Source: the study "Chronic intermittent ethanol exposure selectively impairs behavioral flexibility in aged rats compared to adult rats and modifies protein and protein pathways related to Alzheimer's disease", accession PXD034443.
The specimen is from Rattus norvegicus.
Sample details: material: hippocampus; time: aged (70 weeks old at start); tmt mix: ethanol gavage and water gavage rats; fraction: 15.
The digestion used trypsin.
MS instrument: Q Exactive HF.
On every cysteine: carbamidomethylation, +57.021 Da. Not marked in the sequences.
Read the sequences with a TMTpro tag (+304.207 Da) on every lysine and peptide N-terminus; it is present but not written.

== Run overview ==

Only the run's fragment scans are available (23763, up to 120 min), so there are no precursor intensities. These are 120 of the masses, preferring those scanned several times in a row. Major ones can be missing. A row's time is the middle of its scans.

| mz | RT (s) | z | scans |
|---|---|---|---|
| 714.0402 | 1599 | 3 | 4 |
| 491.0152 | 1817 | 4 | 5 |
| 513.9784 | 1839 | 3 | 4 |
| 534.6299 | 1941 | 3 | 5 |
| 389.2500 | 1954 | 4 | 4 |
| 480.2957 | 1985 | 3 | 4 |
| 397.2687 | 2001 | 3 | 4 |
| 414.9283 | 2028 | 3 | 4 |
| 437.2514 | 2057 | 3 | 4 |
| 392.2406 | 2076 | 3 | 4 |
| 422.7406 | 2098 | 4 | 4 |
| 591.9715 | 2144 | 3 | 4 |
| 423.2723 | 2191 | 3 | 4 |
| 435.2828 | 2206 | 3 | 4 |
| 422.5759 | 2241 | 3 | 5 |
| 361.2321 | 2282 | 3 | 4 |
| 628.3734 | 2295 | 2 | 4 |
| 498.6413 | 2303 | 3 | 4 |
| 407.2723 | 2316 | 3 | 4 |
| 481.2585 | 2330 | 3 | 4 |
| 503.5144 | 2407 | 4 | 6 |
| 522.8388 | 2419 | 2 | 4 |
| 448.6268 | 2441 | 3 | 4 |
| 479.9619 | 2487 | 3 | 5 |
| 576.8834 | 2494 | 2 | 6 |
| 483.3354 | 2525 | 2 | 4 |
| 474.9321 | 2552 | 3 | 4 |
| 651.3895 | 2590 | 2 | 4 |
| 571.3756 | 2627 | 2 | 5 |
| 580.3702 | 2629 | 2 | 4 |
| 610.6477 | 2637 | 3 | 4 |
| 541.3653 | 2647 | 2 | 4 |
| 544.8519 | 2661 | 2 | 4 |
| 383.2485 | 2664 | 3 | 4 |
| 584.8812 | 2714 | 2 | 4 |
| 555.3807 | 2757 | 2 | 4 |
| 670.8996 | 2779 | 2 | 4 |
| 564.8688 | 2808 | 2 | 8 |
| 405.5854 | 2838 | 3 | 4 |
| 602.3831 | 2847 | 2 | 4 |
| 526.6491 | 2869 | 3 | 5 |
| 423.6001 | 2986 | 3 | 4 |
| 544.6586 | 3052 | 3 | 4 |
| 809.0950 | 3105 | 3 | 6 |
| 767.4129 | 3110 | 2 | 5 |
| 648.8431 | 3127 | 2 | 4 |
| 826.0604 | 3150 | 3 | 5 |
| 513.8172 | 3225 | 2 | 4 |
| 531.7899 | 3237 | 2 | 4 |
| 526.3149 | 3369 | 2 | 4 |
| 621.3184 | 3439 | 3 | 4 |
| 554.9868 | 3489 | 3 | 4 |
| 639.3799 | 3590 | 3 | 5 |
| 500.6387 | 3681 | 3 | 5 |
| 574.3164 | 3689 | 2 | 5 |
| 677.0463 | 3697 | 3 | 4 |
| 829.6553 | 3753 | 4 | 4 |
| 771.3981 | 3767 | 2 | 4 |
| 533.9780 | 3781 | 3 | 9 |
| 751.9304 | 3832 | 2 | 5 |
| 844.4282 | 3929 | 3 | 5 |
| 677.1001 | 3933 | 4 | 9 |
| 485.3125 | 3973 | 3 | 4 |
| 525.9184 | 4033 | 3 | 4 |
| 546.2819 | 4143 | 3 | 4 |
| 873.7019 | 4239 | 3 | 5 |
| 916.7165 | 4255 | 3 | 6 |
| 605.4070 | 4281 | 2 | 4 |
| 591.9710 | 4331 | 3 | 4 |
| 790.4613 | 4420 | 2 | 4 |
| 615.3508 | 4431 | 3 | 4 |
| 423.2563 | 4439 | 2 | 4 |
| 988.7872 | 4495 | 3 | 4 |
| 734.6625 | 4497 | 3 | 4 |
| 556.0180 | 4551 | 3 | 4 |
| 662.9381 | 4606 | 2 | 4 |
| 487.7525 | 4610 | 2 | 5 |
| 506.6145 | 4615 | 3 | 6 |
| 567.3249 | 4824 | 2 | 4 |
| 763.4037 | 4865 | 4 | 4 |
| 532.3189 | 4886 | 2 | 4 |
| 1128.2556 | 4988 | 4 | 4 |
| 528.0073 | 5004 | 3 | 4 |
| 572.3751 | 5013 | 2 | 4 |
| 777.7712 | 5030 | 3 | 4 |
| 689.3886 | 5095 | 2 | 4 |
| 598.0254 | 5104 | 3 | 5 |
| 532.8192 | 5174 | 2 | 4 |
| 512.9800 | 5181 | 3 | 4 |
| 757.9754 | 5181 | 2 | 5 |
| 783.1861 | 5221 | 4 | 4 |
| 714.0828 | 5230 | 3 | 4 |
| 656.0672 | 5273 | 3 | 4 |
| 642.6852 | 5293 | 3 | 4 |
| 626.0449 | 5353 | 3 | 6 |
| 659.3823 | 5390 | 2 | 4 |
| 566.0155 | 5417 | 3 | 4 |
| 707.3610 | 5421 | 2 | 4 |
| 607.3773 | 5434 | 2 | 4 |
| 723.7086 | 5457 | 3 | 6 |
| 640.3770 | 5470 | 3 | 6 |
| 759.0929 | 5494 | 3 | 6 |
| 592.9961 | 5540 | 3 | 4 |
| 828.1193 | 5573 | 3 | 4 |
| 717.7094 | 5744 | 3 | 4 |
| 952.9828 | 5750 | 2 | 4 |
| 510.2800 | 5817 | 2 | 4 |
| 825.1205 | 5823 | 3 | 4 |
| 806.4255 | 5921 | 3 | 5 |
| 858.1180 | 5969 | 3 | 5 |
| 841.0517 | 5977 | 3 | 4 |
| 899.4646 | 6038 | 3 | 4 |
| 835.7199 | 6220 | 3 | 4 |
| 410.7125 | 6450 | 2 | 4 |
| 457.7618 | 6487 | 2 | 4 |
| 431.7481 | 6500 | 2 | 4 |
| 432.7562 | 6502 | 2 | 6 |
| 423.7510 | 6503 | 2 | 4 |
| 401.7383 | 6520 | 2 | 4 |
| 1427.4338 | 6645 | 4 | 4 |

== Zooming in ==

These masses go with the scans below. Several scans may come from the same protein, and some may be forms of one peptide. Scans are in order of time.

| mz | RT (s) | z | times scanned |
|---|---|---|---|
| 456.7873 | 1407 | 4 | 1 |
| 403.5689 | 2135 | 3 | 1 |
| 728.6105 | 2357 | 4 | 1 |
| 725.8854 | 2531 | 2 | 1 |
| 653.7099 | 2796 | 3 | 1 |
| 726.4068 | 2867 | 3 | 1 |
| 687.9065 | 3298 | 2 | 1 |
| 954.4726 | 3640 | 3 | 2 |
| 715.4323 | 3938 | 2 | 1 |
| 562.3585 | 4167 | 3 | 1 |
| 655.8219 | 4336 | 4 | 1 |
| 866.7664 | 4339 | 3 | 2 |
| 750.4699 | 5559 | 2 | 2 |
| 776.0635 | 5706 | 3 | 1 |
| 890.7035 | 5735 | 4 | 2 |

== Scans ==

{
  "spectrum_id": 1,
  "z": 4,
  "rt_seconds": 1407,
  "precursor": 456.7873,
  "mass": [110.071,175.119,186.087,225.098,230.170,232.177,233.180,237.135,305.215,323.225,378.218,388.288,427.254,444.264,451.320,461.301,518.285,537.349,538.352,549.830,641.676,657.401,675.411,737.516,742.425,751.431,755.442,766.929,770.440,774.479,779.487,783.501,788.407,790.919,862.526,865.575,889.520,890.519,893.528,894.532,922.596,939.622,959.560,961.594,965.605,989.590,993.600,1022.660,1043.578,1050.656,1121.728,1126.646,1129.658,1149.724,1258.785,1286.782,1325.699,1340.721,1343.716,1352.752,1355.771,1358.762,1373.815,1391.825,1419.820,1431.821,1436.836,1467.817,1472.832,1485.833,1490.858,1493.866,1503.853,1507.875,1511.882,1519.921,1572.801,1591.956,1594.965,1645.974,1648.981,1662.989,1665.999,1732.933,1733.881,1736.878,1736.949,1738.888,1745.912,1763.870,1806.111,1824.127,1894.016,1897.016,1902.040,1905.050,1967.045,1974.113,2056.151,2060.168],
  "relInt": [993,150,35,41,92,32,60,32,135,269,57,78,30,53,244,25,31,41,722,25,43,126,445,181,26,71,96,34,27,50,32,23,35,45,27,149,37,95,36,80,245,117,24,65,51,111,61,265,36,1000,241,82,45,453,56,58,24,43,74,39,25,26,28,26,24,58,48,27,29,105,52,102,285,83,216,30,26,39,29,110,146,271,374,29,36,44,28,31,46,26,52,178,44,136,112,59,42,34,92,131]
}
Ranked matches: {"KQGQVHSK": "very high"}
Fragment assignments: {"b4": 1050.66, "imm H": 110.07, "y2": 538.35, "b5": 1149.72, "y3": 675.41, "a4": 1022.66, "b3": 922.60, "y1": 451.32, "a5": 1121.73, "b1": 737.52, "precursor": 1824.13, "b2": 865.58, "tag ion": 305.22, "y3-18": 657.40, "b6": 1286.78, "a6": 1258.79, "y4": 774.48, "internal HS": 225.10, "internal QG": 186.09, "internal VH": 237.14, "b7": 1373.82, "y6": 959.56}

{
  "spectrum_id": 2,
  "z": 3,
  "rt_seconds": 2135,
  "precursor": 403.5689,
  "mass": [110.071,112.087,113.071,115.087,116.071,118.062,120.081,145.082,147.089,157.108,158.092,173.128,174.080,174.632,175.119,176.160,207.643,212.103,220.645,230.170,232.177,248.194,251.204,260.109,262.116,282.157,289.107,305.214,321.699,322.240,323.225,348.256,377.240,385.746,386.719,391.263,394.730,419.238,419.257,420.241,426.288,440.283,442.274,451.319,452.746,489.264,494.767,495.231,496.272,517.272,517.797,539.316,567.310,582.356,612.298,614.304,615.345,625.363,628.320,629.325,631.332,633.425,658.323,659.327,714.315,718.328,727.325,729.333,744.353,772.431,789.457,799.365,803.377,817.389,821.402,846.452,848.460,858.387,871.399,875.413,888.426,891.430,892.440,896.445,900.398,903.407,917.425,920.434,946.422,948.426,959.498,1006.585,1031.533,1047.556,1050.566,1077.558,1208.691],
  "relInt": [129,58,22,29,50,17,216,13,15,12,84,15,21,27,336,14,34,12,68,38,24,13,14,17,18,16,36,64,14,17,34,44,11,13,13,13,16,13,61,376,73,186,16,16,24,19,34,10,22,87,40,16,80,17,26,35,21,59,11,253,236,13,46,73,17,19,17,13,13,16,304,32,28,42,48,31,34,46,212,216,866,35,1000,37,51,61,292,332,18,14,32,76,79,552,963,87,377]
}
Ranked matches: none found

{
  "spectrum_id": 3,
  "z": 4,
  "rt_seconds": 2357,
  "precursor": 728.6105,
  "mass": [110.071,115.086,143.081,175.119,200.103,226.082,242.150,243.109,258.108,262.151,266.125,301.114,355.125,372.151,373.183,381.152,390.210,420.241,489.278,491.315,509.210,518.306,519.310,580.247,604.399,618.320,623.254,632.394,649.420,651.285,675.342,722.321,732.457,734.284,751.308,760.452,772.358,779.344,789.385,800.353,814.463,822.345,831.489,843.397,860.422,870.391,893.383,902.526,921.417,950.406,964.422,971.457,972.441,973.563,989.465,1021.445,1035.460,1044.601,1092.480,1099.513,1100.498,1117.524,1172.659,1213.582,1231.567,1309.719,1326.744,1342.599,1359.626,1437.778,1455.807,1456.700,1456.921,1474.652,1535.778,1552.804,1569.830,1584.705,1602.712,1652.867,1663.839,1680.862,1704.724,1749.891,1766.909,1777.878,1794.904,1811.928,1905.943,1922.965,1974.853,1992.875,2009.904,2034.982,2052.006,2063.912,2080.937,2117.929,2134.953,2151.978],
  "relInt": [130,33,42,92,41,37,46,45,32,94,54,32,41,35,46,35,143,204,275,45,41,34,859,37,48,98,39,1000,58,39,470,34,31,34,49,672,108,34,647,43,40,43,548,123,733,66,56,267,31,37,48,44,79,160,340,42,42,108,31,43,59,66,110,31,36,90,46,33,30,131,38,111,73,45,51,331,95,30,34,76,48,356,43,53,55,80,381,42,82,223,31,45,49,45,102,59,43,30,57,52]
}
Ranked matches: {"DVLQAAAAQHQDQNQEANGEVQSR": "very high"}
Fragment assignments: {"b3": 632.39, "b2": 519.31, "y8": 860.42, "b4": 760.45, "y7": 789.39, "b5": 831.49, "y6": 675.34, "b14": 1794.90, "b13": 1680.86, "y9": 989.47, "b12": 1552.80, "y4": 489.28, "b6": 902.53, "b15": 1922.97, "b1": 420.24, "b7": 973.56, "y3": 390.21, "b11": 1437.78, "imm H": 110.07, "y8-17": 843.40, "b9": 1172.66, "y7-17": 772.36, "b8": 1044.60, "b16": 2052.01, "y5": 618.32, "y2": 262.15, "y1": 175.12, "b10": 1309.72, "b15-17": 1905.94, "b14-17": 1777.88, "y9-17": 972.44, "a13": 1652.87, "y10": 1117.52, "y15^2": 870.39, "y10-17": 1100.50, "y19-17": 2063.91, "y20-17": 2134.95, "a14": 1766.91, "internal QH": 266.13, "y20": 2151.98, "b12-17": 1535.78, "y18": 2009.90, "b13-17": 1663.84, "a3": 604.40, "internal LQ": 242.15, "y3-17": 373.18, "a2": 491.32, "b16-17": 2034.98, "y18-17": 1992.88, "internal QN": 243.11, "y13": 1474.65, "y9-18": 971.46, "y19": 2080.94, "y10-18": 1099.51, "internal AA": 143.08, "internal QA": 200.10, "internal QHQD": 509.21, "b5-17": 814.46, "y11": 1231.57, "internal QDQ": 372.15, "internal HQD": 381.15, "y14": 1602.71, "internal AA-28": 115.09, "y12-17": 1342.60, "internal QE": 258.11, "internal NGE": 301.11, "a4": 732.46, "y14-18": 1584.71, "y12": 1359.63}

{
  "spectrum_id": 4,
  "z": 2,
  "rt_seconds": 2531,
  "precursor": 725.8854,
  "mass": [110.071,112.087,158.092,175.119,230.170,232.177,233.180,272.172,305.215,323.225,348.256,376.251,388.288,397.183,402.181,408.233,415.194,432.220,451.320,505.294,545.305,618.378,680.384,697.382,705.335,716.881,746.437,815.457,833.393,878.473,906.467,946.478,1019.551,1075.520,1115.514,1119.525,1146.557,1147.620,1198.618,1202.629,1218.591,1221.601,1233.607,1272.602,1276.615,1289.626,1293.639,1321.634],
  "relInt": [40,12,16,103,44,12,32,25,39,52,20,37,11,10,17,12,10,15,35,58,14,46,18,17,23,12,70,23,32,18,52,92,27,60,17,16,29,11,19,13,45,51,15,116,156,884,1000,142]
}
Ranked matches: {"AEIQCLQER": "very high"}
Fragment assignments: {"y1": 175.12, "y7": 946.48, "b4": 746.44, "y8": 1075.52, "b2": 505.29, "b5": 906.47, "b3": 618.38, "tag ion": 305.22, "b1": 376.25, "y6": 833.39, "b6": 1019.55, "y5": 705.34, "a1": 348.26, "a5": 878.47, "y1-17": 158.09, "y3": 432.22, "y4": 545.31, "precursor-18^2": 716.88, "imm R-17": 112.09, "b7": 1147.62, "y3-17": 415.19}

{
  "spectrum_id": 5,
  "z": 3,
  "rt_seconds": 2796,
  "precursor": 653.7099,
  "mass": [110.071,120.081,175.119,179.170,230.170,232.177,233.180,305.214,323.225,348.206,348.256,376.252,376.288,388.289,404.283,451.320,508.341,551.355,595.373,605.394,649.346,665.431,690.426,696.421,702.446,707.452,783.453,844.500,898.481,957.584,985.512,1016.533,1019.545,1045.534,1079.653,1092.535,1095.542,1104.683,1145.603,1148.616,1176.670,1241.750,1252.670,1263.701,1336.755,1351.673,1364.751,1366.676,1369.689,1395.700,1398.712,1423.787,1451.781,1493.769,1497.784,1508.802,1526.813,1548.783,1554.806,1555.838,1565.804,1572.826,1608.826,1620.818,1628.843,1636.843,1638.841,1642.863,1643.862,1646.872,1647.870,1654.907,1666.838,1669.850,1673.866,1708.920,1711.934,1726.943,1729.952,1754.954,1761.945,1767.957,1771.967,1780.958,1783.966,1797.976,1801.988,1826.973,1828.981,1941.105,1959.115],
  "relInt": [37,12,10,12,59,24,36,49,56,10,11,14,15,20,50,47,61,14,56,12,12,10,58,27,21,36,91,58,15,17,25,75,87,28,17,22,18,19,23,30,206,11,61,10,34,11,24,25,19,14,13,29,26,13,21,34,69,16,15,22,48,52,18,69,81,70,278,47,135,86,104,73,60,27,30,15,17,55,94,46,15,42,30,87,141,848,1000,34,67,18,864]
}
Ranked matches: {"VFRPGLSDSTSGK": "high"}
Fragment assignments: {"precursor": 1959.12, "b8": 1176.67, "y5": 783.45, "y10": 1252.67, "y2": 508.34, "b3-17": 690.43, "b5-17": 844.50, "y3": 595.37, "b1": 404.28, "tag ion": 305.21, "y1": 451.32, "b3": 707.45, "b12": 1508.80, "a10": 1336.76, "a11": 1423.79, "y4": 696.42, "b11": 1451.78, "y7": 985.51, "b10": 1364.75, "y12": 1555.84, "b6-17": 957.58, "a1": 376.29, "y6": 898.48, "b2": 551.36, "imm F": 120.08, "b9": 1263.70}

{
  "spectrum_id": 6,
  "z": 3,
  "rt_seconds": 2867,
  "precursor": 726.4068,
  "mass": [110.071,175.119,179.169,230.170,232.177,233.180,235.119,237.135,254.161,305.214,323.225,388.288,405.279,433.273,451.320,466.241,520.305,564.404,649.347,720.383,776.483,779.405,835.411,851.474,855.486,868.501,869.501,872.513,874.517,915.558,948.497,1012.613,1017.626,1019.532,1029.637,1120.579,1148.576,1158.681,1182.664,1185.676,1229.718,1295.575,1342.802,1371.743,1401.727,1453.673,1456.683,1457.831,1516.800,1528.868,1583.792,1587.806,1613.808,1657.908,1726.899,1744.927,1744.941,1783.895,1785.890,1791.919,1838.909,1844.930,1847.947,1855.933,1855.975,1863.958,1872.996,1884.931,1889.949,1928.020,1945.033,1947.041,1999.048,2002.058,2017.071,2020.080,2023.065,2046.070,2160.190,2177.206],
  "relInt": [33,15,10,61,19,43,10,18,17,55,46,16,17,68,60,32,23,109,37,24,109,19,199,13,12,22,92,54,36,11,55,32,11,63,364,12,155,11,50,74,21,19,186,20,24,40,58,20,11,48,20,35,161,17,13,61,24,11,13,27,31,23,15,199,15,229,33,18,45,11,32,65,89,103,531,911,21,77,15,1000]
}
Ranked matches: {"QSEADLAEPRPDLK": "very high"}
Fragment assignments: {"precursor": 2177.21, "y6": 1029.64, "b5": 835.41, "y9": 1342.80, "b12": 1613.81, "b8": 1148.58, "y4": 776.48, "y2": 564.40, "b1": 433.27, "b7": 1019.53, "y1": 451.32, "b6": 948.50, "tag ion": 305.21, "y11": 1528.87, "b3": 649.35, "internal PRPD": 466.24, "y6-17": 1012.61, "y13": 1744.94, "b10": 1401.73, "b4": 720.38, "b2": 520.31, "y8": 1229.72, "y10": 1457.83, "a1": 405.28, "y12": 1657.91, "b13": 1726.90, "a8": 1120.58, "y7": 1158.68, "y5-17": 915.56}

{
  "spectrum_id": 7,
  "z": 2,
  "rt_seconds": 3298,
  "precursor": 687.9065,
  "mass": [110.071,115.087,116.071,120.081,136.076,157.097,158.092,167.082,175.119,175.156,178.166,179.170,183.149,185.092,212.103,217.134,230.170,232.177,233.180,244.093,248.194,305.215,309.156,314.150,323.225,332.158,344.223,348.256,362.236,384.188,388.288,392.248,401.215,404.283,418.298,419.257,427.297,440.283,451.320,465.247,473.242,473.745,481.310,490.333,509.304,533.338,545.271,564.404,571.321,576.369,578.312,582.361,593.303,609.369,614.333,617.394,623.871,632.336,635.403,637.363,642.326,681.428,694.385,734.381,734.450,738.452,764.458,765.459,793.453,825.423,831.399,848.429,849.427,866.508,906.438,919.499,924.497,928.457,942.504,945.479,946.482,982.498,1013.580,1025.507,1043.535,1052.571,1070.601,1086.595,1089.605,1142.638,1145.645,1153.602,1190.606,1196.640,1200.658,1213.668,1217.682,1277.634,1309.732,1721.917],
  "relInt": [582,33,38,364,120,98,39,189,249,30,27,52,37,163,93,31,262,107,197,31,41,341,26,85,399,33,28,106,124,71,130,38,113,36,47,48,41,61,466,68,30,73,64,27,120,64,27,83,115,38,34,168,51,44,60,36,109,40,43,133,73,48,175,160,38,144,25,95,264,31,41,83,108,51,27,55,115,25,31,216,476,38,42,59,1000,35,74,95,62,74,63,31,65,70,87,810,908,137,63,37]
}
Ranked matches: {"GFQGVMK": "very high"}
Fragment assignments: {"y1": 451.32, "imm F": 120.08, "tag ion": 305.22, "b5": 793.45, "b4": 694.39, "y2": 582.36, "y4": 738.45, "b3": 637.36, "b1": 362.24, "b2": 509.30, "b6": 924.50, "a5": 765.46, "a2": 481.31, "y5": 866.51, "y3": 681.43, "a3": 609.37, "y6": 1013.58}

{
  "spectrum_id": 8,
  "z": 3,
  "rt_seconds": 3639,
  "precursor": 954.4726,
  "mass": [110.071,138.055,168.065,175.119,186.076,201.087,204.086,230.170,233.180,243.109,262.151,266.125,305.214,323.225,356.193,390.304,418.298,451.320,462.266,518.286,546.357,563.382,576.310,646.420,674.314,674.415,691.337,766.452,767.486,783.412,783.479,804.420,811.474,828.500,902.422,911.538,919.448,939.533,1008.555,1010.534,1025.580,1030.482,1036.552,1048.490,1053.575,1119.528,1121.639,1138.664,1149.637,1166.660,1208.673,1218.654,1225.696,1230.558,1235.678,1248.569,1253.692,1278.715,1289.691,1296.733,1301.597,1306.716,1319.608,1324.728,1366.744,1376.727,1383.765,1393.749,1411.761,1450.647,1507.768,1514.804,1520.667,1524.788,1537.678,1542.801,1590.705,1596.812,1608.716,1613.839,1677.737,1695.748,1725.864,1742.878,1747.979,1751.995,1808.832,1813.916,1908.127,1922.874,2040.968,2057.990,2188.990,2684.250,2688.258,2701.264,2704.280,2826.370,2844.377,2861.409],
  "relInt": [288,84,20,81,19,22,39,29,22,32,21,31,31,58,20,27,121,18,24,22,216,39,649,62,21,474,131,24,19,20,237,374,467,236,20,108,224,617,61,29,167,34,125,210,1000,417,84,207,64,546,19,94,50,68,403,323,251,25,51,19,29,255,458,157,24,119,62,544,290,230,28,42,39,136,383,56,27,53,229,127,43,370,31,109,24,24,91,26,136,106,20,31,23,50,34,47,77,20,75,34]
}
Ranked matches: {"LQQHQNLSASMAEAEDLDGGSLSR": "very high"}
Fragment assignments: {"b6": 1053.58, "y6": 576.31, "b5": 939.53, "b7": 1166.66, "b10-18": 1393.75, "b3": 674.42, "b4": 811.47, "y13": 1319.61, "y11": 1119.53, "b8-18": 1235.68, "y15": 1537.68, "y8": 804.42, "y17": 1695.75, "y12": 1248.57, "b10": 1411.76, "imm H": 110.07, "b9-18": 1306.72, "b8": 1253.69, "a4": 783.48, "y14": 1450.65, "y16": 1608.72, "y9": 919.45, "b2": 546.36, "y10": 1048.49, "a7": 1138.66, "a6": 1025.58, "b9": 1324.73, "b11-18": 1524.79, "y7": 691.34, "b12": 1613.84, "b6-17": 1036.55, "b1": 418.30, "b13": 1742.88, "a5": 911.54, "y19": 1922.87, "y18": 1808.83, "y1": 175.12, "y12-18": 1230.56, "b7-17": 1149.64, "a3": 646.42, "a10": 1383.77, "b11": 1542.80, "b12-17": 1596.81, "a8": 1225.70, "y17-18": 1677.74, "a11": 1514.80, "y10-18": 1030.48, "precursor": 2861.41, "internal QN": 243.11, "internal QH": 266.13, "b13-17": 1725.86, "tag ion": 305.21, "b16": 2057.99, "y13-18": 1301.60, "a1": 390.30, "y16-18": 1590.71, "b14": 1813.92, "y4": 462.27, "internal AE": 201.09, "b6-18^2": 518.29, "y7-17": 674.31, "y2": 262.15, "internal QNL": 356.19, "b16-17": 2040.97, "y9-17": 902.42, "a9": 1296.73}

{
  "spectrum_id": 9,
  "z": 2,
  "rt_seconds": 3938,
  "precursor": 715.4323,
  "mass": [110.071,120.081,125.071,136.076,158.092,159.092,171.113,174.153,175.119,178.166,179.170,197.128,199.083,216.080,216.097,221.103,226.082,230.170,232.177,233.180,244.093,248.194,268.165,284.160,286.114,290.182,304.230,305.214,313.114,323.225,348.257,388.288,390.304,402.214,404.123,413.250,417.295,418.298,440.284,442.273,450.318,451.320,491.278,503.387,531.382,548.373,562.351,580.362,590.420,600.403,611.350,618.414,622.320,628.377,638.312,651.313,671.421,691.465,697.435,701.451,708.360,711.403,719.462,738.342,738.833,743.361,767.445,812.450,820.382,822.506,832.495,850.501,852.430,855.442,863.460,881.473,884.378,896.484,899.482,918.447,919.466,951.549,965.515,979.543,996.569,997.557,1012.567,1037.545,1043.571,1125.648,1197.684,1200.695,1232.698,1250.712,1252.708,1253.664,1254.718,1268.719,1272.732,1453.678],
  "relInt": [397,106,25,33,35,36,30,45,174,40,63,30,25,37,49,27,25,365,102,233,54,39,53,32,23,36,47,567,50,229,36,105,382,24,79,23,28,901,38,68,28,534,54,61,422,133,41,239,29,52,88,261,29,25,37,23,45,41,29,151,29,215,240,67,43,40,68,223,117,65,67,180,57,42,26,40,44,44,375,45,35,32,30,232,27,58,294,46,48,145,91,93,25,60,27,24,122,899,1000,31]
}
Ranked matches: {"LLSTMEK": "very high"}
Fragment assignments: {"b1": 418.30, "tag ion": 305.21, "y1": 451.32, "b2": 531.38, "a1": 390.30, "y5": 899.48, "y6": 1012.57, "b3": 618.41, "b4": 719.46, "y2": 580.36, "b6": 979.54, "y4": 812.45, "y3": 711.40, "b5": 850.50, "b4-18": 701.45, "b5-18": 832.50, "a5": 822.51, "a2": 503.39, "b3-18": 600.40, "y2-18": 562.35, "a4": 691.47, "y5-18": 881.47, "a6": 951.55, "a3": 590.42}

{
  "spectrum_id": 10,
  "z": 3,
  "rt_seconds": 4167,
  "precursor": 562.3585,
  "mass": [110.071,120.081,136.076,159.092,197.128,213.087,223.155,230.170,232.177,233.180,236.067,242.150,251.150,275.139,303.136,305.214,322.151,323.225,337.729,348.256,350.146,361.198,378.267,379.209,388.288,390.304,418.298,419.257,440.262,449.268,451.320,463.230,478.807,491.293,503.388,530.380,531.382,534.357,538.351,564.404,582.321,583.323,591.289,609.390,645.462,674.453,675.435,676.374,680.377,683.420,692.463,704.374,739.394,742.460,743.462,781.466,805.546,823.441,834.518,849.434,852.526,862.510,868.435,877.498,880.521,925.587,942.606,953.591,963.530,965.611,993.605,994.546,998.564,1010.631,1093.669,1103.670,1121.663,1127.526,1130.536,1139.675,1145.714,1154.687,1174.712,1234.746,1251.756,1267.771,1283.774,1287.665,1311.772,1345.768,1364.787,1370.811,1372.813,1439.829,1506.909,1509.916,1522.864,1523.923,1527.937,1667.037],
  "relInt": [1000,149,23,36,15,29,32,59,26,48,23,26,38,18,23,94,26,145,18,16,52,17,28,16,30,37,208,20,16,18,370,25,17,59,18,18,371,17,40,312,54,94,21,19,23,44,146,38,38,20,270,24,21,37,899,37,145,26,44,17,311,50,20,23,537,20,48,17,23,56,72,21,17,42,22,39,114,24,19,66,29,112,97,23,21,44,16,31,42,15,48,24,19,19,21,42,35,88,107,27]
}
Ranked matches: {"LLPDHLQLK": "very high"}
Fragment assignments: {"imm H": 110.07, "b4": 743.46, "b5": 880.52, "b2": 531.38, "y1": 451.32, "y2": 564.40, "a5": 852.53, "y3": 692.46, "b1": 418.30, "y3-17": 675.44, "y4": 805.55, "b7": 1121.66, "y7": 1154.69, "tag ion": 305.21, "b6": 993.61, "a6": 965.61, "internal PDH": 350.15, "b5-18": 862.51, "y5": 942.61, "y3-18": 674.45, "y8": 1267.77, "internal HL": 251.15, "a1": 390.30, "internal HL-28": 223.16, "internal PD": 213.09, "internal LQ": 242.15, "internal LPDH": 463.23, "internal PDHLQL": 704.37, "b8": 1234.75, "a7": 1093.67, "internal PDHLQ": 591.29, "y5-17": 925.59, "a2": 503.39, "internal HLQ": 379.21}

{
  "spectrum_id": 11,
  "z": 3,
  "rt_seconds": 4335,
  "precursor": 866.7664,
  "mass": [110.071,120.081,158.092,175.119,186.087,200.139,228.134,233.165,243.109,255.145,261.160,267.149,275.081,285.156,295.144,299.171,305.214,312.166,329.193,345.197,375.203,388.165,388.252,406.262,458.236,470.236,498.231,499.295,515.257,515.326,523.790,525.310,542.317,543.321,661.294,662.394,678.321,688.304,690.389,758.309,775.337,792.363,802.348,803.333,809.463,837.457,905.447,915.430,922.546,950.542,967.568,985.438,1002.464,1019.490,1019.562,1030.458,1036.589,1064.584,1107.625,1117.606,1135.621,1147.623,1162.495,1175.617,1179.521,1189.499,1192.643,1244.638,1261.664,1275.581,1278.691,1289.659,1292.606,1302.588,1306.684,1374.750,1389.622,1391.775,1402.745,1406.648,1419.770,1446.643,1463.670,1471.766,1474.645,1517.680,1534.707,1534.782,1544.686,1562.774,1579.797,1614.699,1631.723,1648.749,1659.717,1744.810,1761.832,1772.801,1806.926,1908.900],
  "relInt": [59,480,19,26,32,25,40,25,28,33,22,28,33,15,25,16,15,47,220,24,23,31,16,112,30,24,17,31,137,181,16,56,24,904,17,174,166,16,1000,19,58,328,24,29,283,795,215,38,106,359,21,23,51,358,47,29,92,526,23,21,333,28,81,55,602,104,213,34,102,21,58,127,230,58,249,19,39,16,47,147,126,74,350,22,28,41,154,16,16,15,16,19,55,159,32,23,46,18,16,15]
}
Ranked matches: {"THFFLNAGNLCNLNYGEGPR": "very high"}
Fragment assignments: {"b3": 690.39, "b2": 543.32, "b4": 837.46, "y10": 1179.52, "b6": 1064.58, "imm F": 120.08, "b5": 950.54, "y9": 1019.49, "y13": 1463.67, "b7": 1135.62, "y7": 792.36, "a4": 809.46, "b9": 1306.68, "y11": 1292.61, "y3": 329.19, "y8": 905.45, "b8": 1192.64, "a2": 515.33, "a3": 662.39, "y6": 678.32, "y15": 1648.75, "y14": 1534.71, "y12": 1406.65, "y5": 515.26, "b9-17": 1289.66, "b10": 1419.77, "b1": 406.26, "a5": 922.55, "a6": 1036.59, "y10-17": 1162.50, "y13-17": 1446.64, "imm H": 110.07, "a9": 1278.69, "y7-17": 775.34, "b2-18": 525.31, "y15-17": 1631.72, "b8-17": 1175.62, "y9-17": 1002.46, "y3-17": 312.17, "b10-17": 1402.75, "y16": 1761.83, "y14-17": 1517.68, "internal LN": 228.13, "y12-17": 1389.62, "internal CN": 275.08, "y2-17": 255.15, "internal NA": 186.09, "internal NLC": 388.17, "y4": 458.24, "internal NAG": 243.11, "internal FF-28": 267.15, "y1": 175.12, "internal FL-28": 233.17, "internal FF": 295.14, "internal LN-28": 200.14, "a7": 1107.63, "internal FLN": 375.20, "y16-17": 1744.81, "internal FL": 261.16, "y11-17": 1275.58, "b7-18": 1117.61, "y1-17": 158.09, "y5-17": 498.23, "y6-17": 661.29, "internal LNA": 299.17, "a10": 1391.78, "b6-18^2": 523.79, "b13": 1806.93, "b11": 1579.80, "tag ion": 305.21, "internal GNL": 285.16, "b11-17": 1562.77, "y17": 1908.90}

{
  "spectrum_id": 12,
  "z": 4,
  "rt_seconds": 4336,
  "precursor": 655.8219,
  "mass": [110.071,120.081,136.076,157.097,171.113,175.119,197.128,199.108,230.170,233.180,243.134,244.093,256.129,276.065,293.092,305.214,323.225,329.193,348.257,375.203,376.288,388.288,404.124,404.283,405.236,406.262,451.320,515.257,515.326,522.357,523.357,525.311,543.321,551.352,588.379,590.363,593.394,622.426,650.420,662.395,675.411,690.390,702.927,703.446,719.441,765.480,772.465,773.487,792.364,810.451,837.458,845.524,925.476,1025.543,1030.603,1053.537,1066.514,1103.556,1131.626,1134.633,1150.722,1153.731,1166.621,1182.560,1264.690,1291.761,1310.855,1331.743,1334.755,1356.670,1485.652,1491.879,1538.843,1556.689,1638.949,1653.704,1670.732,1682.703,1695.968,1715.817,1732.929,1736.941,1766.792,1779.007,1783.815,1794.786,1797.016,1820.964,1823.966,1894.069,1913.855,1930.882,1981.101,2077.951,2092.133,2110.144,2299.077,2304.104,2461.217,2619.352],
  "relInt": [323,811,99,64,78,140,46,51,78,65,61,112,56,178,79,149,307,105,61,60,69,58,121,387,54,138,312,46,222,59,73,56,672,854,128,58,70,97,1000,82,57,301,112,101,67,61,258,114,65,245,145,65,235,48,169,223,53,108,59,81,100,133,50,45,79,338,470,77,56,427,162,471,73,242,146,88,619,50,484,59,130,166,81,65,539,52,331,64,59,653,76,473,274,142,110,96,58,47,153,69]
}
Ranked matches: no confident match

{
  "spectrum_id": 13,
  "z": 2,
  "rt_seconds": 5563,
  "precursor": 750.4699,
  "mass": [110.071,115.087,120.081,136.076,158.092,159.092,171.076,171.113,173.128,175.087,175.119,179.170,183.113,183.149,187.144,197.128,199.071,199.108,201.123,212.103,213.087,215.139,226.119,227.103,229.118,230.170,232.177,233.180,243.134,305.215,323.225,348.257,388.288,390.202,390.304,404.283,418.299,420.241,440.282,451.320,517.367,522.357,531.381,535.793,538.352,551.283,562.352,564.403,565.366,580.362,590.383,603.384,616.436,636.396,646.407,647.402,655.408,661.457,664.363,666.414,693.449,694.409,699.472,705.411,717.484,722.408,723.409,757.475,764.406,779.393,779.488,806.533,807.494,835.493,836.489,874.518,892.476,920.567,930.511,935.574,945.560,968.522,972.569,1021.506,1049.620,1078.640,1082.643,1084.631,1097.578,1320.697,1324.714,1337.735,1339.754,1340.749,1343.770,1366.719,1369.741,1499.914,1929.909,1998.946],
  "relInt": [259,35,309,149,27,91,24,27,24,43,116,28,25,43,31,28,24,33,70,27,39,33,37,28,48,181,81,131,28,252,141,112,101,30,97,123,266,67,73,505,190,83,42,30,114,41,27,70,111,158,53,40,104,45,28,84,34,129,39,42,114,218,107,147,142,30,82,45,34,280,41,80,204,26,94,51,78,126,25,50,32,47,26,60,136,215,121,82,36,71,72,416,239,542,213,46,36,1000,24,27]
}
Ranked matches: {"LFELLEK": "high", "IFEILEK": "very low"}
Fragment assignments, assuming the first: {"y1": 451.32, "imm F": 120.08, "b1": 418.30, "tag ion": 305.22, "b3": 694.41, "b4": 807.49, "y2": 580.36, "b6": 1049.62, "y6": 1082.64, "y3": 693.45, "b2": 565.37, "a1": 390.30, "y4": 806.53, "y5": 935.57, "a3": 666.41, "internal FEL": 390.20, "y2-18": 562.35}

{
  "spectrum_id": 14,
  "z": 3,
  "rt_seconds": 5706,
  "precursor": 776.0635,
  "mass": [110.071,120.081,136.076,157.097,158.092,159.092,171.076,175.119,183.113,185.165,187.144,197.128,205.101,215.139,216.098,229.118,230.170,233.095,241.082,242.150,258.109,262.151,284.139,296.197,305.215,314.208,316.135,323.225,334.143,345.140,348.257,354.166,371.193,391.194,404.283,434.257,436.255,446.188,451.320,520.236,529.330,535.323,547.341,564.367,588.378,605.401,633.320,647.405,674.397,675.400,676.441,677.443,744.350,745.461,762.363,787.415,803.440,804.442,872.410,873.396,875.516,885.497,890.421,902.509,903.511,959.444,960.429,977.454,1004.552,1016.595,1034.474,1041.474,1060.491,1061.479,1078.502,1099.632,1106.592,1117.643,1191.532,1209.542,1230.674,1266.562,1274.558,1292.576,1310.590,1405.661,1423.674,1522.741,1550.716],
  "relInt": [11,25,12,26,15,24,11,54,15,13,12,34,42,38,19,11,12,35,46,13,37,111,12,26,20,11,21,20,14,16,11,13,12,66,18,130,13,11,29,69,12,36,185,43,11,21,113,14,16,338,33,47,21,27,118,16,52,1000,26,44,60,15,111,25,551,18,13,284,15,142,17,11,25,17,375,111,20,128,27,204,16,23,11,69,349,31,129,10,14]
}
Ranked matches: {"ELQEVITMTSQELEESR": "very high"}
Fragment assignments: {"b4": 804.44, "b5": 903.51, "y9": 1078.50, "y11": 1310.59, "b3": 675.40, "y8": 977.45, "y10": 1209.54, "b2": 547.34, "b6": 1016.60, "b1": 434.26, "y12": 1423.67, "b7": 1117.64, "y6": 762.36, "y5": 633.32, "y7": 890.42, "b7-18": 1099.63, "y2": 262.15, "y11-18": 1292.58, "y4": 520.24, "y3": 391.19, "a5": 875.52, "y1": 175.12, "y7-17": 873.40, "internal TM-28": 205.10, "internal IT": 215.14, "internal QE": 258.11, "internal TM": 233.10, "internal IT-18": 197.13, "y12-18": 1405.66, "y10-18": 1191.53, "y7-18": 872.41, "internal VIT-18": 296.20, "y9-18": 1060.49, "internal TMT-18": 316.14, "y6-18": 744.35, "tag ion": 305.22, "internal SQ": 216.10, "y8-18": 959.44, "y9-17": 1061.48, "b8-18": 1230.67, "internal SQE": 345.14, "b4-17": 787.42, "y1-17": 158.09, "b5-18": 885.50, "a3": 647.41, "internal TMT": 334.14, "internal LQ": 242.15, "y8-17": 960.43, "b2-18": 529.33, "internal LQE": 371.19, "internal IT-28": 187.14, "internal EV": 229.12, "internal VIT": 314.21, "internal TSQE": 446.19, "y13": 1522.74}

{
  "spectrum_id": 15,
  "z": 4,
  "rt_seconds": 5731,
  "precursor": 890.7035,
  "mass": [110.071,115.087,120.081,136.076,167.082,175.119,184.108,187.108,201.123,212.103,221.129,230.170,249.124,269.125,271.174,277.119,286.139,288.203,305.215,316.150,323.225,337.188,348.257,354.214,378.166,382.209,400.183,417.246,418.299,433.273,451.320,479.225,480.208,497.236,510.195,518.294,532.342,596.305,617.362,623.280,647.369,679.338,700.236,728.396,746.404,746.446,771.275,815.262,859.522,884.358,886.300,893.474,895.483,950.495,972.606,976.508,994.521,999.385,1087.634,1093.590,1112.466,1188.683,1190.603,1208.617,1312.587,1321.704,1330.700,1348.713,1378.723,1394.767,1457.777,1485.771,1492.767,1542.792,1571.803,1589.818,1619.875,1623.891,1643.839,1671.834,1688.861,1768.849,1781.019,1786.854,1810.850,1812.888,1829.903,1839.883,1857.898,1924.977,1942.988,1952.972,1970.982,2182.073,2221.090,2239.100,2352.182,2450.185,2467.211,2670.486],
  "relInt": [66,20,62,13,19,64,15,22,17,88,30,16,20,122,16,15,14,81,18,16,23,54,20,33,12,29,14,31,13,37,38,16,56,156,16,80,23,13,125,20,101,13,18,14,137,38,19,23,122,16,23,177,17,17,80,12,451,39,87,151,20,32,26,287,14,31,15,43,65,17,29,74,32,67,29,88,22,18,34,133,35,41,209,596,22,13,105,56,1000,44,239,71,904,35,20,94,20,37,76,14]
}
Ranked matches: {"QVDVLIDTCHGEDALPNGLDVTFEVTELR": "very high"}
Fragment assignments: {"b14": 1857.90, "b15": 1970.98, "b13": 1786.85, "y8": 994.52, "y10": 1208.62, "a15": 1942.99, "y7": 893.47, "internal PNGLD": 497.24, "y9": 1093.59, "y6": 746.40, "b12": 1671.83, "y5": 617.36, "internal PNG": 269.13, "b5": 859.52, "a14": 1829.90, "b3": 647.37, "b18": 2239.10, "y14": 1589.82, "internal PN": 212.10, "b7": 1087.63, "y2": 288.20, "b6": 972.61, "y4": 518.29, "b20": 2467.21, "b10": 1485.77, "b15-18": 1952.97, "b11": 1542.79, "imm H": 110.07, "y12": 1378.72, "y1": 175.12, "imm F": 120.08, "b14-18": 1839.88, "b9": 1348.71, "b13-18": 1768.85, "b20-17": 2450.19, "b1": 433.27, "b17": 2182.07, "a12": 1643.84, "y13": 1492.77, "b8": 1188.68, "y11": 1321.70, "y3": 417.25, "internal TF-28": 221.13, "y14-18": 1571.80, "a10": 1457.78, "internal LPNG": 382.21, "y10-18": 1190.60, "b2": 532.34, "b18-18": 2221.09, "internal TF": 249.12, "b19": 2352.18, "tag ion": 305.22, "internal VT": 201.12, "y2-17": 271.17, "internal DVT": 316.15, "b9-18": 1330.70, "internal FE": 277.12, "internal PN-28": 184.11, "y6-18": 728.40, "internal GLD": 286.14, "internal NGLD": 400.18, "internal PNGLDV": 596.31, "internal TFE": 378.17, "y8-18": 976.51}

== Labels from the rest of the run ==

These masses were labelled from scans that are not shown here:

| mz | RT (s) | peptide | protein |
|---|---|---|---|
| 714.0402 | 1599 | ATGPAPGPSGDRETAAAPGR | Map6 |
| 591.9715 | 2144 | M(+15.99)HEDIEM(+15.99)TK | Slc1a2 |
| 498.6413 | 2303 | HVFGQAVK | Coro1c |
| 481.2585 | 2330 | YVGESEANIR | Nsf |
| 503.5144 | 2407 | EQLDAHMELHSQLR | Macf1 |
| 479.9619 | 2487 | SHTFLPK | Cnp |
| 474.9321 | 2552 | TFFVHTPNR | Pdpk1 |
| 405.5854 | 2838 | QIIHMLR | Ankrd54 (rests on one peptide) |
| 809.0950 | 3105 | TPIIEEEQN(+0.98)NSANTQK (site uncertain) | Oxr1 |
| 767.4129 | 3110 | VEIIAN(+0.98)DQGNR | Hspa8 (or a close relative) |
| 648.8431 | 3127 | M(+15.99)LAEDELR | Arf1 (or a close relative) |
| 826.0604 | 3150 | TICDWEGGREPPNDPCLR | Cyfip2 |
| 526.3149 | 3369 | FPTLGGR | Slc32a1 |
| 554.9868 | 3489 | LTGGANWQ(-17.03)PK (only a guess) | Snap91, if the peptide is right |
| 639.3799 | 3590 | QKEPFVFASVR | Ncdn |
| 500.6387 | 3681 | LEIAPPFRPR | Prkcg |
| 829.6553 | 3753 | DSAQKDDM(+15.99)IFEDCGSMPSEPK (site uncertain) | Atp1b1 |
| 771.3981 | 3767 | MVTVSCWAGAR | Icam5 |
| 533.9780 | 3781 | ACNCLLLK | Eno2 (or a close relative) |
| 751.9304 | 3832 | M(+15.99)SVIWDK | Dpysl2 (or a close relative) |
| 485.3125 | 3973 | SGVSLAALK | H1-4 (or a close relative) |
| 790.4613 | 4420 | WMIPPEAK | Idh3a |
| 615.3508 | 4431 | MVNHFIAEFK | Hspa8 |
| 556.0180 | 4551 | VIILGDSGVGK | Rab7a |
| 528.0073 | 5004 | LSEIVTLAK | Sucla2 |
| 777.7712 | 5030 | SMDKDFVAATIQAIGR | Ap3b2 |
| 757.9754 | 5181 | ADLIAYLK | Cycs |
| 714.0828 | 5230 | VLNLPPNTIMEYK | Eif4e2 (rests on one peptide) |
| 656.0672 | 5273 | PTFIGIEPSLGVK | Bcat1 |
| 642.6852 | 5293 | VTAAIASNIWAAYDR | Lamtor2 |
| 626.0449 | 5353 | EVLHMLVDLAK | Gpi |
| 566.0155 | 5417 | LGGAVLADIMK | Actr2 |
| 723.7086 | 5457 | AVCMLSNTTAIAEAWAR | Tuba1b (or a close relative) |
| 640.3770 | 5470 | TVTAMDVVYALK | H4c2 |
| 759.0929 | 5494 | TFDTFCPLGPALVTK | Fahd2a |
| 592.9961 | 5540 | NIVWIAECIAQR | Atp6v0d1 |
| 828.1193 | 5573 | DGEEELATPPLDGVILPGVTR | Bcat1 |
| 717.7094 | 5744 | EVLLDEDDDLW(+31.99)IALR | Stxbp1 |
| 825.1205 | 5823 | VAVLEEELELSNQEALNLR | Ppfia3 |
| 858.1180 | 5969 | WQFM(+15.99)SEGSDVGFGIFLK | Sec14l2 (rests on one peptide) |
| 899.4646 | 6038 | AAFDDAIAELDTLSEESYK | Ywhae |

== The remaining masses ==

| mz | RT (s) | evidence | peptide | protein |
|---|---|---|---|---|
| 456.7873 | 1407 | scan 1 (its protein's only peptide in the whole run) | KQGQVHSK | Slc30a10 (rests on one peptide) |
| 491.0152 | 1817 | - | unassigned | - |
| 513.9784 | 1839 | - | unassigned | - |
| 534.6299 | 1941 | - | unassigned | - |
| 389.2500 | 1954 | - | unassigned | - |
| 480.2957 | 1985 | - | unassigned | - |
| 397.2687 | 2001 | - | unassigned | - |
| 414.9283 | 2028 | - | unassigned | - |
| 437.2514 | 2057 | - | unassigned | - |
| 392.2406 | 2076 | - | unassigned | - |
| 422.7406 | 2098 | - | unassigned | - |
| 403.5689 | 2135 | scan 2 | unassigned | - |
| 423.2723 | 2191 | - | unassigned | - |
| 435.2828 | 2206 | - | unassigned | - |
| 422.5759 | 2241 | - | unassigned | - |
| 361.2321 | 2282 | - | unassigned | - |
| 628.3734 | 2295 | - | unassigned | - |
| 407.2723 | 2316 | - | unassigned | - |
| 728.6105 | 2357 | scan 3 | DVLQAAAAQHQDQNQEANGEVQSR | Golga3 |
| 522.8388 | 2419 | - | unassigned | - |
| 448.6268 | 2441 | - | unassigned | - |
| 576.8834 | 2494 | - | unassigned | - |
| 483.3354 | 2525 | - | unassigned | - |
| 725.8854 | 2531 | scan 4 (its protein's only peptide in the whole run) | AEIQCLQER | Akap9 (rests on one peptide) |
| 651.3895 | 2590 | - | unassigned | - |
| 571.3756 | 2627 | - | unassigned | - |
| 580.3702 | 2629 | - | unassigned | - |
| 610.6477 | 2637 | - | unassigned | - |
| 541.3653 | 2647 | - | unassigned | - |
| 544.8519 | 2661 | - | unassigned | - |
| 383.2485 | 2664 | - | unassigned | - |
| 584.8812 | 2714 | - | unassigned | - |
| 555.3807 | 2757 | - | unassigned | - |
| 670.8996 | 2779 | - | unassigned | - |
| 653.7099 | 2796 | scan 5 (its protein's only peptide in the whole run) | VFRPGLSDSTSGK | Hspa13 (rests on one peptide) |
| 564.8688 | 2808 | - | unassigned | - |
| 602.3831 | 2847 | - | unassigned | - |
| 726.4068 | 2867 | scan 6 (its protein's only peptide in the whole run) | QSEADLAEPRPDLK | Layn (rests on one peptide) |
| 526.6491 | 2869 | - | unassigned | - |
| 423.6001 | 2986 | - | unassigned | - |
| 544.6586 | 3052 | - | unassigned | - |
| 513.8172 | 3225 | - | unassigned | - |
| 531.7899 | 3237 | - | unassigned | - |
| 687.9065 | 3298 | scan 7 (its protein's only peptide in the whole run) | GFQGVMK | Mrpl3 (rests on one peptide) |
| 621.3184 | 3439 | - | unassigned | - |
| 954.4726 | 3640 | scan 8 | LQQHQNLSASMAEAEDLDGGSLSR | Exoc1 |
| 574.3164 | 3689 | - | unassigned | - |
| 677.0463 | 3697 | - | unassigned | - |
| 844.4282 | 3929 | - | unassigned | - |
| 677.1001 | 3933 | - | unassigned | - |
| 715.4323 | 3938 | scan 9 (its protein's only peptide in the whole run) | LLSTMEK | Rnf123 (rests on one peptide) |
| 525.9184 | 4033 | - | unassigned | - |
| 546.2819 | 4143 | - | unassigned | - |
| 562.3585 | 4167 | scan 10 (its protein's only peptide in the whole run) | LLPDHLQLK | Herpud2 (rests on one peptide) |
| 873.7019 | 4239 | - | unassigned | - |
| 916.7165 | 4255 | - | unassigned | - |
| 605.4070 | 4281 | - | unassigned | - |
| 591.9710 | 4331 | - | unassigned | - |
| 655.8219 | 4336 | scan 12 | unassigned | - |
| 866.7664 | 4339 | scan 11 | THFFLNAGNLCNLNYGEGPR | Samm50 |
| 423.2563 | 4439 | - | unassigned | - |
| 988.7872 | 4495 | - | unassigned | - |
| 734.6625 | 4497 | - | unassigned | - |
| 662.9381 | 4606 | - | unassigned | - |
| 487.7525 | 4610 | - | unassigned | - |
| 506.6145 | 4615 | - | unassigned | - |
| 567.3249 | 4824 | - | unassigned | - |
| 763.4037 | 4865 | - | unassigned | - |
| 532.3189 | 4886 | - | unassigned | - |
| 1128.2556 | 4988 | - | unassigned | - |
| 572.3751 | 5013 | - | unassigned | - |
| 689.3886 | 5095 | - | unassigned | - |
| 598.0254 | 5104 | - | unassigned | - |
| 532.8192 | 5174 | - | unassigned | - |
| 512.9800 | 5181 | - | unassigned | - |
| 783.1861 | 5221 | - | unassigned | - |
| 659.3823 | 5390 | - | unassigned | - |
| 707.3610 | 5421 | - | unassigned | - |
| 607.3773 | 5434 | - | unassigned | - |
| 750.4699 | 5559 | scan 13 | LFELLEK | Smarca5 |
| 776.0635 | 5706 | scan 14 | ELQEVITMTSQELEESR | Golga3 |
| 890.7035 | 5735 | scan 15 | QVDVLIDTCHGEDALPNGLDVTFEVTELR | Samm50 |
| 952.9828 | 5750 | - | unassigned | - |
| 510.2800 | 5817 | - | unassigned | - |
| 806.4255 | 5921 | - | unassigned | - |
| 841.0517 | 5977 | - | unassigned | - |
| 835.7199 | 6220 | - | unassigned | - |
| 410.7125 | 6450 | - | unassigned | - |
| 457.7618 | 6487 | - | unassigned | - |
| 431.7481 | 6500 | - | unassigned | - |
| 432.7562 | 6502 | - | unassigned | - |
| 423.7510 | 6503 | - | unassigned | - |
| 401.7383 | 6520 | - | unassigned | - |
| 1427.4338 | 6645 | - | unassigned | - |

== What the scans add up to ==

- Scans 3 and 14: 2 peptides of Golgin A3 (Golga3, D3ZLD5). These scans cover residues 359-382 and 1060-1076 of its 1487 residues.
- Scans 11 and 15: 2 peptides of Sorting and assembly machinery component 50 homolog (Samm50, Q6AXV4). These scans cover residues 98-126 and 393-412 of its 469 residues.